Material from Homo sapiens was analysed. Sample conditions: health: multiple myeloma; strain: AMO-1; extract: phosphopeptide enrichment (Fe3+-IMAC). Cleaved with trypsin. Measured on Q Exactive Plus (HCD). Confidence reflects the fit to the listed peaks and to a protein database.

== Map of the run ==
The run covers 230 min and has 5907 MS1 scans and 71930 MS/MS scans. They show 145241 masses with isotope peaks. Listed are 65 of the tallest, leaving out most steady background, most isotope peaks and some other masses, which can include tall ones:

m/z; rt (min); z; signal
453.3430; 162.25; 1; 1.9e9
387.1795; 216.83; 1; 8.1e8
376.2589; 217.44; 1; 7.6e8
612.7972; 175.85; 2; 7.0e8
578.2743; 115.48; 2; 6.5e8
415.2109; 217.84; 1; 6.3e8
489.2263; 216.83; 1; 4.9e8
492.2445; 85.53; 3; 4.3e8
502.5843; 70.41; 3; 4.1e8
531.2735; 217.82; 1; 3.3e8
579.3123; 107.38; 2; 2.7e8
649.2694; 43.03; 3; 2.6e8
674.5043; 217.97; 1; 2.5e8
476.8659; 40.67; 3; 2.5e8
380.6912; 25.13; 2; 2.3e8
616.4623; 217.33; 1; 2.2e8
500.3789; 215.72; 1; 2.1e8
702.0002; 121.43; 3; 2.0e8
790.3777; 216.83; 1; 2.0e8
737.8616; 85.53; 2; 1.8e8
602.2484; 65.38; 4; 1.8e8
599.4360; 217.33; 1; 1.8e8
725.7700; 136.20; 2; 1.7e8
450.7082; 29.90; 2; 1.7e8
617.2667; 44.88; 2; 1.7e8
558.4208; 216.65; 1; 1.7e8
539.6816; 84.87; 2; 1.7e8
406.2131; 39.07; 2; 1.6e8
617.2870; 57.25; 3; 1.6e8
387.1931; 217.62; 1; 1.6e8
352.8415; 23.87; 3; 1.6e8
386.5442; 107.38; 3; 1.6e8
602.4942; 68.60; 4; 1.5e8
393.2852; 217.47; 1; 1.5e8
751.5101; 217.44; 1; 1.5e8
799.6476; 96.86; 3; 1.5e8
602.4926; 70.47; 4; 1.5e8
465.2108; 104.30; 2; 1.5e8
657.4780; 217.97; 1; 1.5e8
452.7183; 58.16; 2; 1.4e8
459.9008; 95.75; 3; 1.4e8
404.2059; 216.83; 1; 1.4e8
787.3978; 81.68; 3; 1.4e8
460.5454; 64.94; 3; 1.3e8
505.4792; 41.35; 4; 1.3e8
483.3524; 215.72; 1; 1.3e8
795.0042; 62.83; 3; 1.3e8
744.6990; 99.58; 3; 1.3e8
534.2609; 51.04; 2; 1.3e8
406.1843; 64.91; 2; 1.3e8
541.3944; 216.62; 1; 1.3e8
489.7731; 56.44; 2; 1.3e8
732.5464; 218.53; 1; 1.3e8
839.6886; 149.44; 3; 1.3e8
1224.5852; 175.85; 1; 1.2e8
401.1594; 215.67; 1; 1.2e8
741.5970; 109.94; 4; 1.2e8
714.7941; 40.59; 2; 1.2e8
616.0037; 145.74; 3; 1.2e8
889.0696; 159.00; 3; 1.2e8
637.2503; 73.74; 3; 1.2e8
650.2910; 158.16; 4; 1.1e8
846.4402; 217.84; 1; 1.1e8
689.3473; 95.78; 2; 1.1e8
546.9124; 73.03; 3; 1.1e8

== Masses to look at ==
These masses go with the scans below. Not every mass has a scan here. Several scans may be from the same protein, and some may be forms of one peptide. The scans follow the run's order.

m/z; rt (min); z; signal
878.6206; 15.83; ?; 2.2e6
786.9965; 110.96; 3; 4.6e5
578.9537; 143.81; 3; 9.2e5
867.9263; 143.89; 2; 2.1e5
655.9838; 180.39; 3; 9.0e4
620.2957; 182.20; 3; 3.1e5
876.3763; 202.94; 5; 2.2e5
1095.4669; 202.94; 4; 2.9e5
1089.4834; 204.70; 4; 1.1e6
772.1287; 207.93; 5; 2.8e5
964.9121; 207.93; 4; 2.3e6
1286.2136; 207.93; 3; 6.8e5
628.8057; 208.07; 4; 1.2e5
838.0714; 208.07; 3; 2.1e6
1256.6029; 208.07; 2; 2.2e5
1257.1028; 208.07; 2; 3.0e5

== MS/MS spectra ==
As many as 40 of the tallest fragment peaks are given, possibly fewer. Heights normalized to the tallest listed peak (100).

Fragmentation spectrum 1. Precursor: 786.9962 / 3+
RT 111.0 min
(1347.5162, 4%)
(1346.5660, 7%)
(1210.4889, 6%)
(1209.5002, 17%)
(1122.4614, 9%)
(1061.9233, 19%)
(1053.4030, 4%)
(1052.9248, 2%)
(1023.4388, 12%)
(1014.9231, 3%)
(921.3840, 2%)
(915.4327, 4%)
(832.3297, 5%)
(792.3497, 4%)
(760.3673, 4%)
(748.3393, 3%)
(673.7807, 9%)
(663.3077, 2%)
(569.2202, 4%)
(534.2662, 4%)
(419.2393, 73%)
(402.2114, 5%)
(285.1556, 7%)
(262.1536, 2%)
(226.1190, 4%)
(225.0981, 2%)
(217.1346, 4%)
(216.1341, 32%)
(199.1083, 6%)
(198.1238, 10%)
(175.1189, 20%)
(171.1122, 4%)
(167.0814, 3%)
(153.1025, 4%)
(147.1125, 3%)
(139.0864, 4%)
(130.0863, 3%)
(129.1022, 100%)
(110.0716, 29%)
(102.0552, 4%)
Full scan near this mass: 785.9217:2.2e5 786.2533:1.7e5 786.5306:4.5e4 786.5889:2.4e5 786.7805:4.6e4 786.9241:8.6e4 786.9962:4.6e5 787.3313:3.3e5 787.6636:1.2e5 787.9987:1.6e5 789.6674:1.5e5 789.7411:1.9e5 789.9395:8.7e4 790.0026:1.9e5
Peptide: SKS(ph)ASEETLHSSNEEEDPFR, probability 50%; alternatively SKSAS(ph)EETLHSSNEEEDPFR, probability 30%; alternatively SKSASEET(ph)LHSSNEEEDPFR, probability 10%
Too few site-determining ions to place the modification firmly.
What each peak is under the best match: 419.2393 is y3, 216.1341 is b2, 110.0716 is immonium H, 175.1189 is y1, 1209.5002 is y10, 1023.4388 is y18-H3PO4++, 198.1238 is b2-H2O, 1122.4614 is y9, 673.7807 is y11++, 285.1556 is b3-H3PO4, 1346.5660 is y11, 199.1083 is b2-NH3, 402.2114 is y3-NH3, 102.0552 is immonium E, 534.2662 is y4, 792.3497 is y6, 915.4327 is b9-H3PO4, 663.3077 is y5, 225.0981 is int HS

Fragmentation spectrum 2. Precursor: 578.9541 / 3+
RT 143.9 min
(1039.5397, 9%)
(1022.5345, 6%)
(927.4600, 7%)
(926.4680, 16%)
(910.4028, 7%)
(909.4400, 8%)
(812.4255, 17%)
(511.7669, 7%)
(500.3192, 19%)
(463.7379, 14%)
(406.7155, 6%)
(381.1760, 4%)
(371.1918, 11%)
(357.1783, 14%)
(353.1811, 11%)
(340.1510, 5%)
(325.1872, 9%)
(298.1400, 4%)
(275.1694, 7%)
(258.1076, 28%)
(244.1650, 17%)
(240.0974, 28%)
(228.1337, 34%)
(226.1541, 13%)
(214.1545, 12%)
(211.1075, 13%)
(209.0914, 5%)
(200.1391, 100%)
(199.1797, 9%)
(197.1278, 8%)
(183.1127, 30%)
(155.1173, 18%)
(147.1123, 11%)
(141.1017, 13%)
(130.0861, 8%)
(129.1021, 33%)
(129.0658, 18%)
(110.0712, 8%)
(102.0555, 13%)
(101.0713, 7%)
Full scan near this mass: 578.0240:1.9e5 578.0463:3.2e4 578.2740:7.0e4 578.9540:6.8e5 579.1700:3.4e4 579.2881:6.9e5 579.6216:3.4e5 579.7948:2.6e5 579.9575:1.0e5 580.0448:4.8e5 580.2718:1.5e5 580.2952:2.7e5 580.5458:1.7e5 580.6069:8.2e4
Peptide: NLEQILNGGES(ph)PKQK, probability 99%
What each peak is: 200.1391 is a2, 228.1337 is b2, 129.1021 is y1-H2O, 240.0974 is int EQ-H2O, 258.1076 is int EQ, 500.3192 is y4, 812.4255 is y8-H3PO4, 926.4680 is y9-H3PO4, 357.1783 is b3, 463.7379 is y9-H3PO4++, 211.1075 is b2-NH3, 226.1541 is int PK, 102.0555 is immonium E, 353.1811 is int LEQ-H2O, 147.1123 is y1, 371.1918 is int LEQ, 1039.5397 is y10-H3PO4, 130.0861 is y1-NH3, 275.1694 is y2, 101.0713 is immonium Q, 910.4028 is y8, 406.7155 is y8-H3PO4++, 340.1510 is b3-NH3

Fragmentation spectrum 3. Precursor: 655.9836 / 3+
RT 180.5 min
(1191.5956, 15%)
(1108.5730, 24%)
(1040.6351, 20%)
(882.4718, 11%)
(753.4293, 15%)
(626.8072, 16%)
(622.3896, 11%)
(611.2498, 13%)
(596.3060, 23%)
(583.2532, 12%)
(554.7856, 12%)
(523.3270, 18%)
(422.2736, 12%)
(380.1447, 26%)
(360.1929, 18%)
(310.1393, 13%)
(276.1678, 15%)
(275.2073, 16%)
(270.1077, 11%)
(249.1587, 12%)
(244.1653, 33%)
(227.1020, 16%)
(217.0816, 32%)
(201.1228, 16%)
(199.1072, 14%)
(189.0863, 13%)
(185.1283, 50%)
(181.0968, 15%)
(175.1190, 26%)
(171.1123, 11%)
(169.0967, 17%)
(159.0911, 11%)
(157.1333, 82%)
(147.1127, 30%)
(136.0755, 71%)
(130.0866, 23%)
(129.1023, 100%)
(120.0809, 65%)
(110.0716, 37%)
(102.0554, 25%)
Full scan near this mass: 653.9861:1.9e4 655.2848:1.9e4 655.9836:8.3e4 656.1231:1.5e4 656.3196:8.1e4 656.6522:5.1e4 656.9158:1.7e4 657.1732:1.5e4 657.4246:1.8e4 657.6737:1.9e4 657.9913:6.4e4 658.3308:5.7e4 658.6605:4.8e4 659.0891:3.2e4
Peptide: LASEYLT(ph)PEEMVTFKK, probability 98%
What each peak is: 129.1023 is y1-H2O, 157.1333 is a2, 136.0755 is immonium Y, 120.0809 is immonium F, 185.1283 is b2, 244.1653 is a3, 217.0816 is int SE, 147.1127 is y1, 380.1447 is int SEY, 102.0554 is immonium E, 1108.5730 is y9, 596.3060 is y10-H3PO4++, 130.0866 is y1-NH3, 523.3270 is y4, 227.1020 is int PE, 275.2073 is y2, 201.1228 is int VT, 276.1678 is int FK, 1191.5956 is y10-H3PO4, 753.4293 is y6, 199.1072 is int PE-CO, 189.0863 is int SE-CO, 554.7856 is y9++, 422.2736 is y3, 882.4718 is y7, 622.3896 is y5

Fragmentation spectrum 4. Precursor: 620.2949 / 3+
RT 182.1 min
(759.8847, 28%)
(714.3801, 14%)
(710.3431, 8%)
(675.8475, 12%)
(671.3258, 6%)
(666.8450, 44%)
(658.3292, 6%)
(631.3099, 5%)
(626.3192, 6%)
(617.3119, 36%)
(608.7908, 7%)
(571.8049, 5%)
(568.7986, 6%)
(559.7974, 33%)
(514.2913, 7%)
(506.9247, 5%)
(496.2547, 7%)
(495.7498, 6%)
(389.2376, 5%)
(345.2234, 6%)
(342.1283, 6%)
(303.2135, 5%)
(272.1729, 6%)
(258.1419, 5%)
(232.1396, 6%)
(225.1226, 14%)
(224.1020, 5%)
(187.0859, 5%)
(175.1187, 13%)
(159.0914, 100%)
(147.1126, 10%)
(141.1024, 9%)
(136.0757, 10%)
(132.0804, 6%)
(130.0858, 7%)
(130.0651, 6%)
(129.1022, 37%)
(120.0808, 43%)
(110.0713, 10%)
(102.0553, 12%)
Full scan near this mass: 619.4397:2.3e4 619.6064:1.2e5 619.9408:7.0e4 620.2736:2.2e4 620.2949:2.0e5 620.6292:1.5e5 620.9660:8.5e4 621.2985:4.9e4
Peptide: (ac)-SLWVDKYRPC(cam)S(ph)LGR, probability 98%
What each peak is: 159.0914 is immonium W, 666.8450 is y11-H3PO4++, 617.3119 is y10-H3PO4++, 559.7974 is y9-H3PO4++, 759.8847 is y12-H3PO4++, 225.1226 is b2-H2O, 175.1187 is y1, 102.0553 is a1, 136.0757 is immonium Y, 496.2547 is y8-H3PO4++ isotope, 608.7908 is y9++, 671.3258 is y6-H3PO4, 345.2234 is y3, 232.1396 is y2, 495.7498 is y8-H3PO4++

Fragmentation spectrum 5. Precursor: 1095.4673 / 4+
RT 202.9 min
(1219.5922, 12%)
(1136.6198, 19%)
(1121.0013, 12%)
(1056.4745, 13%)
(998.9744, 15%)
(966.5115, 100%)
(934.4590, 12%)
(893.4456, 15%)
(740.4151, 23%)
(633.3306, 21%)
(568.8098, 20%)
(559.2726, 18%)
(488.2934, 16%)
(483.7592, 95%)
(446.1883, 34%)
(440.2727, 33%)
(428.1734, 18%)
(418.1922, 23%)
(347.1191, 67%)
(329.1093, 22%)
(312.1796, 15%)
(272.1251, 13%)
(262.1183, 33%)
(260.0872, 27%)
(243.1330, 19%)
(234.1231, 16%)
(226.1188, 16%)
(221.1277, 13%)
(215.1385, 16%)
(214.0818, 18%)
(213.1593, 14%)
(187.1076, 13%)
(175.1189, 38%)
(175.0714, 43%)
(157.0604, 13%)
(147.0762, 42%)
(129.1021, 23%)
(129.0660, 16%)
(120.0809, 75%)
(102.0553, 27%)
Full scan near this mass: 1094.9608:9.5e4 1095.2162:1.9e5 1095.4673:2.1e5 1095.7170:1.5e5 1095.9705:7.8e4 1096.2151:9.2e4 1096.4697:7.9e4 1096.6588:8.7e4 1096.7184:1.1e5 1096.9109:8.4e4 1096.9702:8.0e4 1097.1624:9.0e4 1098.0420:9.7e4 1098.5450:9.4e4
Peptide: SSGDVLETFNFLENADDS(ph)DEDEENDMIEGIPEGKDKHR selected as M+2, probability 45%; alternatively SSGDVLET(ph)FNFLENADDSDEDEENDMIEGIPEGKDKHR selected as M+2, probability 40%
Too few site-determining ions to place the modification firmly.
What each peak is under the best match: 966.5115 is y8, 483.7592 is y8++, 120.0809 is immonium F, 347.1191 is b4, 175.0714 is b2, 147.0762 is a2, 175.1189 is y1, 446.1883 is b5, 440.2727 is y3, 262.1183 is int FN, 102.0553 is immonium E, 260.0872 is int SGD, 740.4151 is y6, 418.1922 is a5, 329.1093 is b4-H2O, 633.3306 is y11++, 568.8098 is y10++, 1136.6198 is y10, 243.1330 is int LE, 214.0818 is b3-H2O, 428.1734 is b5-H2O, 559.2726 is b6, 215.1385 is int LE-CO, 234.1231 is int FN-CO, 998.9744 is y17++, 312.1796 is y2, 213.1593 is int VL, 272.1251 is int GDV, 157.0604 is b2-H2O, 1121.0013 is y19++, 934.4590 is y16++

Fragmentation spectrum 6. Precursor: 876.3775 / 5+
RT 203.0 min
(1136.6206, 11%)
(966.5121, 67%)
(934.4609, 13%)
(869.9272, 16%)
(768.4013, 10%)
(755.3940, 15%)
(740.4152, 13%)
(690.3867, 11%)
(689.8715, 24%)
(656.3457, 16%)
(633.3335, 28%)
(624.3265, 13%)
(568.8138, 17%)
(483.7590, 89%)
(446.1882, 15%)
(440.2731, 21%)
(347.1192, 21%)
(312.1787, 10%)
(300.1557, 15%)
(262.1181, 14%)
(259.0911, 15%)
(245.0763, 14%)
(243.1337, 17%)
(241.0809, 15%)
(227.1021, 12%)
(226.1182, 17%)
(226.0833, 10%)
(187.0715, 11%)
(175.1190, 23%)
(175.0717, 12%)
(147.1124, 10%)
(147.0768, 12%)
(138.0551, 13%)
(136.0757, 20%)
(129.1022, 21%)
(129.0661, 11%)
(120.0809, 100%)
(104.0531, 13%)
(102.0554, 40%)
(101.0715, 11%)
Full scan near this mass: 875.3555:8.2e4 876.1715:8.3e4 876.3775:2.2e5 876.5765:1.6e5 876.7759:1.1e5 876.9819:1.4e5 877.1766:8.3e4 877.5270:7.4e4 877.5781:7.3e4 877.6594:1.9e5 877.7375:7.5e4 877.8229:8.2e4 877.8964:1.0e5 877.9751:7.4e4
Peptide: SSGDVLETFNFLENADDS(ph)DEDEENDMIEGIPEGKDKHR selected as M+1, probability 50%; alternatively SSGDVLET(ph)FNFLENADDSDEDEENDMIEGIPEGKDKHR selected as M+1, probability 35%
Too few site-determining ions to place the modification firmly.
What each peak is under the best match: 120.0809 is immonium F, 483.7590 is y8++, 966.5121 is y8, 102.0554 is immonium E, 633.3335 is y11++, 689.8715 is y12++, 175.1190 is y1, 347.1192 is b4, 440.2731 is y3, 568.8138 is y10++, 243.1337 is int LE, 869.9272 is y15++, 446.1882 is b5, 259.0911 is int EE, 755.3940 is y13++, 241.0809 is int EE-H2O, 300.1557 is int IEG, 245.0763 is int DE, 262.1181 is int FN, 104.0531 is immonium M, 934.4609 is y16++, 624.3265 is y11-H2O++, 740.4152 is y6, 227.1021 is int PE, 147.0768 is a2, 175.0717 is b2, 187.0715 is int AD, 1136.6206 is y10, 312.1787 is y2

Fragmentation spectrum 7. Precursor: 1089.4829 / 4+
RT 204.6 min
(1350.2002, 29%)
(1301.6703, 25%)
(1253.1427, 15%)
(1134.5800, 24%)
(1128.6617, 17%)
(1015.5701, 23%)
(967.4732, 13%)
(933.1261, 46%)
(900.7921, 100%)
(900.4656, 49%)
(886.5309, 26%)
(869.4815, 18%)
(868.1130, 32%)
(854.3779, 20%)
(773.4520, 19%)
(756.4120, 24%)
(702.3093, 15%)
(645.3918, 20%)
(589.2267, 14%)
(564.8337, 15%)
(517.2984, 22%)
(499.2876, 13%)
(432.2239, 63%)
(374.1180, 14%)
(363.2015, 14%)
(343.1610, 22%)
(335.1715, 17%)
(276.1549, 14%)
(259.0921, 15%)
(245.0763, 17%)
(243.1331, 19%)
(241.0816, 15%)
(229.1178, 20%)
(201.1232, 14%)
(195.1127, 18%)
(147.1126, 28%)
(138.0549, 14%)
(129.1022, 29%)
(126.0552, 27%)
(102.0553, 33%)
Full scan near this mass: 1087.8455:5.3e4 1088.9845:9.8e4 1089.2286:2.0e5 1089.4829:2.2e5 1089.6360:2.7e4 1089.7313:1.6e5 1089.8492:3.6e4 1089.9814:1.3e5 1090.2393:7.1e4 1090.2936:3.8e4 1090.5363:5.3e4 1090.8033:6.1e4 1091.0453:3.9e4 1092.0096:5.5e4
Peptide: VENM(ox)DIS(ph)DEEEGGAPPPGS(ph)PQVLEEDEAELELQKQLEK, probability 60%; alternatively VENMDIS(ph)DEEEGGAPPP(ox)GS(ph)PQVLEEDEAELELQKQLEK, probability 25%
Too few site-determining ions to place the modification firmly.
What each peak is under the best match: 102.0553 is immonium E, 129.1022 is y1-H2O, 147.1126 is y1, 886.5309 is y7, 1134.5800 is y19++, 1015.5701 is y8, 343.1610 is b3, 517.2984 is y4, 645.3918 is y5, 229.1178 is b2, 773.4520 is y6, 1128.6617 is y9, 564.8337 is y9++, 201.1232 is a2, 374.1180 is int DEE, 363.2015 is int APPP, 276.1549 is y2, 499.2876 is y4-H2O

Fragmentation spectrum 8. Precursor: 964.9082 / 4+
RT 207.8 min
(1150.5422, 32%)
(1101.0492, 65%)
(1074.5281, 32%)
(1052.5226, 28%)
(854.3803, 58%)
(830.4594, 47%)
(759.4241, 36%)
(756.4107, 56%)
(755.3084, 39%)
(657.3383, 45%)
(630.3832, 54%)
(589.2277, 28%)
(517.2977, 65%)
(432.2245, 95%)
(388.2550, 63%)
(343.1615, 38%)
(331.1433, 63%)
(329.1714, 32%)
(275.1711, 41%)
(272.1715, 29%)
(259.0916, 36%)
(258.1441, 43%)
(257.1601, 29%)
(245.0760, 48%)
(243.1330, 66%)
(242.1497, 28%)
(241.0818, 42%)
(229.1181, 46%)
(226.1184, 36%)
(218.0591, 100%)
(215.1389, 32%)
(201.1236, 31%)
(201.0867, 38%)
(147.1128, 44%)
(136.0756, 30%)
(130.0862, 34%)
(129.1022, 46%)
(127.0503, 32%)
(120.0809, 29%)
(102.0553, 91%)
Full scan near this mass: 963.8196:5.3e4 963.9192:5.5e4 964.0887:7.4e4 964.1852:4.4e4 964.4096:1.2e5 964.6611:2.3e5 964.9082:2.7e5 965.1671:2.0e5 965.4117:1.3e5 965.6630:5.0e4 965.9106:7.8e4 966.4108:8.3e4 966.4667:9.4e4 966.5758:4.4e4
Peptide: VENM(ox)DIS(ph)DEEEGGAPPPGS(ph)PQVLEEDEAELELQK, probability 60%; alternatively VENMDIS(ph)DEEEGGAPPP(ox)GS(ph)PQVLEEDEAELELQK, probability 25%
Too few site-determining ions to place the modification firmly.
What each peak is under the best match: 102.0553 is immonium E, 517.2977 is y4, 388.2550 is y3, 630.3832 is y5, 830.4594 is y7, 229.1181 is b2, 129.1022 is y1-H2O, 147.1128 is y1, 258.1441 is y2-NH3, 275.1711 is y2, 343.1615 is b3, 759.4241 is y6, 226.1184 is int GAP, 130.0862 is y1-NH3, 1074.5281 is y9, 201.1236 is a2, 257.1601 is y2-H2O

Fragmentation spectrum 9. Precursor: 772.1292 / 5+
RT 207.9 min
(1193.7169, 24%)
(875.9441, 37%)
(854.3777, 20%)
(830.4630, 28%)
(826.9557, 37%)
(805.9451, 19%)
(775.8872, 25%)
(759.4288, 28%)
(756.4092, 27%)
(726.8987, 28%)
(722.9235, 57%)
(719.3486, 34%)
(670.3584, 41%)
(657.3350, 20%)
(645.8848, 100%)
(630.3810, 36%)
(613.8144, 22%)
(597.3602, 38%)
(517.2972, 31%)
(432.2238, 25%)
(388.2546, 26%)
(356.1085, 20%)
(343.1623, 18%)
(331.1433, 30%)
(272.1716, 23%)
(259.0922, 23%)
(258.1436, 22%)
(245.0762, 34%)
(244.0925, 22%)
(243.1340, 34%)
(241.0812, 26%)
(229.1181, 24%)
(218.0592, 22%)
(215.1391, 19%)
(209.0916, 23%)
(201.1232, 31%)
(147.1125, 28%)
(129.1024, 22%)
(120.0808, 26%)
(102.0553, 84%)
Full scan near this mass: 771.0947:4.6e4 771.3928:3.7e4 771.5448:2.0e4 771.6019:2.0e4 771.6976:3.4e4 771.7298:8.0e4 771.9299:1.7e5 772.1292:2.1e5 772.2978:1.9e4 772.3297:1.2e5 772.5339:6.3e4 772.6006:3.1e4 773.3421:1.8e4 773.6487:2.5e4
Peptide: VENM(ox)DIS(ph)DEEEGGAPPPGS(ph)PQVLEEDEAELELQK, probability 60%
What each peak is: 102.0553 is immonium E, 630.3810 is y5, 201.1232 is a2, 517.2972 is y4, 759.4288 is y6, 830.4630 is y7, 147.1125 is y1, 388.2546 is y3, 229.1181 is b2, 129.1024 is y1-H2O, 244.0925 is int EGG, 258.1436 is y2-NH3, 343.1623 is b3

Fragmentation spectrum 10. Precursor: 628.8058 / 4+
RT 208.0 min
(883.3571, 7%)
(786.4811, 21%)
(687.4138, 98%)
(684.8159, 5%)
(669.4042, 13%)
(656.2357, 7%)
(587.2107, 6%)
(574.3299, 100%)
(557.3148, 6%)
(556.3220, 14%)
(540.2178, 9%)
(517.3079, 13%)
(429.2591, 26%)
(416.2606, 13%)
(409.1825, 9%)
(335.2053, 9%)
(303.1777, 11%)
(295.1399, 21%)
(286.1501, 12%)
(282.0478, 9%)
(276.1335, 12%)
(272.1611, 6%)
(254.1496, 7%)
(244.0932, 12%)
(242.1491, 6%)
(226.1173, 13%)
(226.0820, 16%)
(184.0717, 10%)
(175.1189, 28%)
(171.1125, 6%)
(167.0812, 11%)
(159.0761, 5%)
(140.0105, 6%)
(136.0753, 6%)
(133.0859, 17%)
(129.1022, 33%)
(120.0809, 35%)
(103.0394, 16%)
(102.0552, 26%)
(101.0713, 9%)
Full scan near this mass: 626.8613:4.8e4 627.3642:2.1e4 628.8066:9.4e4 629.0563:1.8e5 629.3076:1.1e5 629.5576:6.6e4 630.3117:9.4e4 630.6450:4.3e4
Peptide: GGS(ph)PQMDDIKVFQNEVLGTLQR, probability 99%
What each peak is: 574.3299 is y5, 687.4138 is y6, 120.0809 is immonium F, 175.1189 is y1, 102.0552 is immonium E, 786.4811 is y7, 226.0820 is int NE-H2O, 556.3220 is y5-H2O, 669.4042 is y6-H2O, 226.1173 is int PQ, 517.3079 is y4, 416.2606 is y3, 286.1501 is y2-NH3, 276.1335 is int FQ, 244.0932 is int NE, 303.1777 is y2, 184.0717 is b3-H3PO4, 101.0713 is immonium Q, 335.2053 is y6-H2O++, 282.0478 is b3, 409.1825 is b5-H3PO4, 540.2178 is b6-H3PO4, 883.3571 is b9-H3PO4, 254.1496 is int LGT-H2O, 272.1611 is int LGT, 171.1125 is int LG, 242.1491 is int LQ, 587.2107 is int PQMDD, 159.0761 is int GT

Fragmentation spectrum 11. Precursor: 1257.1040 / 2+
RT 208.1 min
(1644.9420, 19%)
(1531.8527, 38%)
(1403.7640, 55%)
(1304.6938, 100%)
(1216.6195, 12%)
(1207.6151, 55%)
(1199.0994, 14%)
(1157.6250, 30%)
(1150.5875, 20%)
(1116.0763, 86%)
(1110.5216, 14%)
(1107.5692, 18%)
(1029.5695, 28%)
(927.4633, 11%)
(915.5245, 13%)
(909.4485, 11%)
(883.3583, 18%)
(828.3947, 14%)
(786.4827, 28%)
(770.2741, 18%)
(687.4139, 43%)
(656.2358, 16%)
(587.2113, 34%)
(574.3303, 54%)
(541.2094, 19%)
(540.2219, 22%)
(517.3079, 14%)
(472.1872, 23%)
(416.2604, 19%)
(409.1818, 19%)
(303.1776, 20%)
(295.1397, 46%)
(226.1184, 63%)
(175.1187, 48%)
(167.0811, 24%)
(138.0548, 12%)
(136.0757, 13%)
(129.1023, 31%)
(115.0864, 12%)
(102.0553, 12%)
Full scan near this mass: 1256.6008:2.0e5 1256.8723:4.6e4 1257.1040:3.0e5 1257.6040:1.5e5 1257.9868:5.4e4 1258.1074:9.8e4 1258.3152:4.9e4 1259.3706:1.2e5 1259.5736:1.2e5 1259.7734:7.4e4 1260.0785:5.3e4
Peptide: GGS(ph)PQMDDIKVFQNEVLGTLQR selected as M+1, probability 99%
What each peak is: 1304.6938 is y11, 1116.0763 is y19++, 226.1184 is int PQ, 1403.7640 is y12, 1207.6151 is p-H3PO4++, 574.3303 is y5, 175.1187 is y1, 687.4139 is y6, 1531.8527 is y13, 587.2113 is int PQMDD, 1157.6250 is y10, 786.4827 is y7, 1029.5695 is y9, 472.1872 is int PQMD, 540.2219 is b6-H3PO4, 1150.5875 is y20-H3PO4++, 303.1776 is y2, 1644.9420 is y14, 416.2604 is y3, 409.1818 is b5-H3PO4, 770.2741 is b8-H3PO4, 1107.5692 is y19-NH3++, 883.3583 is b9-H3PO4, 1110.5216 is b11-H3PO4, 517.3079 is y4, 915.5245 is y8, 102.0553 is immonium E

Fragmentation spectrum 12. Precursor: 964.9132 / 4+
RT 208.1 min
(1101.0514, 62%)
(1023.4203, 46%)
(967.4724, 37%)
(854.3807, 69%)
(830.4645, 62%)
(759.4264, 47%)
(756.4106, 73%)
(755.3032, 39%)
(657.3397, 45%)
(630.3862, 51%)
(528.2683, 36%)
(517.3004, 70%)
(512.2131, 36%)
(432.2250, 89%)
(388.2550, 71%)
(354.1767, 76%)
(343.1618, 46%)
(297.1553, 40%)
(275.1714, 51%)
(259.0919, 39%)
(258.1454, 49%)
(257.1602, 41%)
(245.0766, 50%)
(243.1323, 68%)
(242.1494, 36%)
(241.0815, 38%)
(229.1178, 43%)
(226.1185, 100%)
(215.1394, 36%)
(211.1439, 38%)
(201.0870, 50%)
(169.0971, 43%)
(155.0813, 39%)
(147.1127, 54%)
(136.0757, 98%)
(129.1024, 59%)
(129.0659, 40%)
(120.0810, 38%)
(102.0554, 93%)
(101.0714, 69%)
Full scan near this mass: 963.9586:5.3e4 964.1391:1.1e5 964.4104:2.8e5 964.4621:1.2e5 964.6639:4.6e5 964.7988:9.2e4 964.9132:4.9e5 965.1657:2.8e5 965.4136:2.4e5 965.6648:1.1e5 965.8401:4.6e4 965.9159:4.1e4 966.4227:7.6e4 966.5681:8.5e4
Peptide: VENM(ox)DIS(ph)DEEEGGAPPPGS(ph)PQVLEEDEAELELQK, probability 85%
What each peak is: 226.1185 is int GAP, 102.0554 is immonium E, 388.2550 is y3, 517.3004 is y4, 101.0714 is immonium Q, 830.4645 is y7, 129.1024 is y1-H2O, 147.1127 is y1, 630.3862 is y5, 275.1714 is y2, 258.1454 is y2-NH3, 759.4264 is y6, 343.1618 is b3, 229.1178 is b2, 257.1602 is y2-H2O

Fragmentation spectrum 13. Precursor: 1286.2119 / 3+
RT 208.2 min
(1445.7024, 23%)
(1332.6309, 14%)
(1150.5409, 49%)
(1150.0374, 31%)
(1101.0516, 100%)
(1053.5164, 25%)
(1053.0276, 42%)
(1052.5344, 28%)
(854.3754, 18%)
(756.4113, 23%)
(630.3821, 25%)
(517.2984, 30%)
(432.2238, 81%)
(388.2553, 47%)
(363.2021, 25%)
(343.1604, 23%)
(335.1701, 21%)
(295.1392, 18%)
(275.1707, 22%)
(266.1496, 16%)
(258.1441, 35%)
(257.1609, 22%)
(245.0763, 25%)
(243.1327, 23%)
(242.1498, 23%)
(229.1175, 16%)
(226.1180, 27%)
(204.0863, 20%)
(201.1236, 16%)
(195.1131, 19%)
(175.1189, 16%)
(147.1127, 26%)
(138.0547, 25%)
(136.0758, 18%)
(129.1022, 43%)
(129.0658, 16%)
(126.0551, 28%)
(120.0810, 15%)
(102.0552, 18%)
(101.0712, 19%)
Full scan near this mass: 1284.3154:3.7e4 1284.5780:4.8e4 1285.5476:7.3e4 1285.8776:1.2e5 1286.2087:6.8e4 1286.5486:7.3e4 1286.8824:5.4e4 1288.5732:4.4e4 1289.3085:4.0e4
Same neutral mass as scan 12, in a different charge state and at about the same time. Shared peaks include that scan's b2, b3, y1, y2, y3, y4 and y5.
Peptide: VENM(ox)DIS(ph)DEEEGGAPPPGS(ph)PQVLEEDEAELELQK, probability 80%; alternatively VENMDIS(ph)DEEEGGAPPP(ox)GS(ph)PQVLEEDEAELELQK, probability 5%
Too few site-determining ions to place the modification firmly.
What each peak is under the best match: 388.2553 is y3, 129.1022 is y1-H2O, 258.1441 is y2-NH3, 517.2984 is y4, 226.1180 is int GAP, 147.1127 is y1, 363.2021 is int APPP, 630.3821 is y5, 343.1604 is b3, 1445.7024 is y12, 257.1609 is y2-H2O, 275.1707 is y2, 101.0712 is immonium Q, 102.0552 is immonium E, 229.1175 is b2, 266.1496 is int APP, 201.1236 is a2

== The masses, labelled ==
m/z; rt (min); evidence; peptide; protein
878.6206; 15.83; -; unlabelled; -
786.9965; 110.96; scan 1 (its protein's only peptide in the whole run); SKS(ph)ASEETLHSSNEEEDPFR (site uncertain); PDE4D (rests on one peptide)
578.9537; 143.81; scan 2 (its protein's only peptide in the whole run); NLEQILNGGES(ph)PKQK; STRN3 (rests on one peptide)
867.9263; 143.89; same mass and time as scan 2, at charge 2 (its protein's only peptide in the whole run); NLEQILNGGES(ph)PKQK; STRN3 (rests on one peptide)
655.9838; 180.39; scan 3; LASEYLT(ph)PEEMVTFKK; SART1
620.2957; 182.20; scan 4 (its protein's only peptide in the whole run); (ac)-SLWVDKYRPC(cam)S(ph)LGR; RFC3 (rests on one peptide)
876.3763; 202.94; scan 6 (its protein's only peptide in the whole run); SSGDVLETFNFLENADDS(ph)DEDEENDMIEGIPEGKDKHR selected as M+1 (site uncertain); STRN3 (rests on one peptide)
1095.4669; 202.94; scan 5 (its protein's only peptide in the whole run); SSGDVLETFNFLENADDS(ph)DEDEENDMIEGIPEGKDKHR selected as M+2 (site uncertain); STRN3 (rests on one peptide)
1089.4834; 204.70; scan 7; VENM(ox)DIS(ph)DEEEGGAPPPGS(ph)PQVLEEDEAELELQKQLEK (site uncertain); SART1
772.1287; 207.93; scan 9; VENM(ox)DIS(ph)DEEEGGAPPPGS(ph)PQVLEEDEAELELQK (uncertain); SART1, if the peptide is right
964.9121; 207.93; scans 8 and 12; VENM(ox)DIS(ph)DEEEGGAPPPGS(ph)PQVLEEDEAELELQK; SART1
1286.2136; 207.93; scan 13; VENM(ox)DIS(ph)DEEEGGAPPPGS(ph)PQVLEEDEAELELQK (site uncertain); SART1
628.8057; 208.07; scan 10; GGS(ph)PQMDDIKVFQNEVLGTLQR; EIF2B5
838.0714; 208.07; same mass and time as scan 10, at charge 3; GGS(ph)PQMDDIKVFQNEVLGTLQR; EIF2B5
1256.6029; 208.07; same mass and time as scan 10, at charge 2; GGS(ph)PQMDDIKVFQNEVLGTLQR; EIF2B5
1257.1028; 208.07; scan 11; GGS(ph)PQMDDIKVFQNEVLGTLQR selected as M+1; EIF2B5

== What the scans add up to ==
- Scans 2, 5 and 6: 2 peptides of Striatin-3 (STRN3, Q13033). These scans cover residues 219-233 and 240-277 of its 797 residues.
- Scans 3, 7, 8, 12 and 13: 3 peptides of U4/U6.U5 tri-snRNP-associated protein 1 (SART1, O43290). These scans cover residues 386-401 and 468-505 of its 800 residues. Scan 9 may belong here too.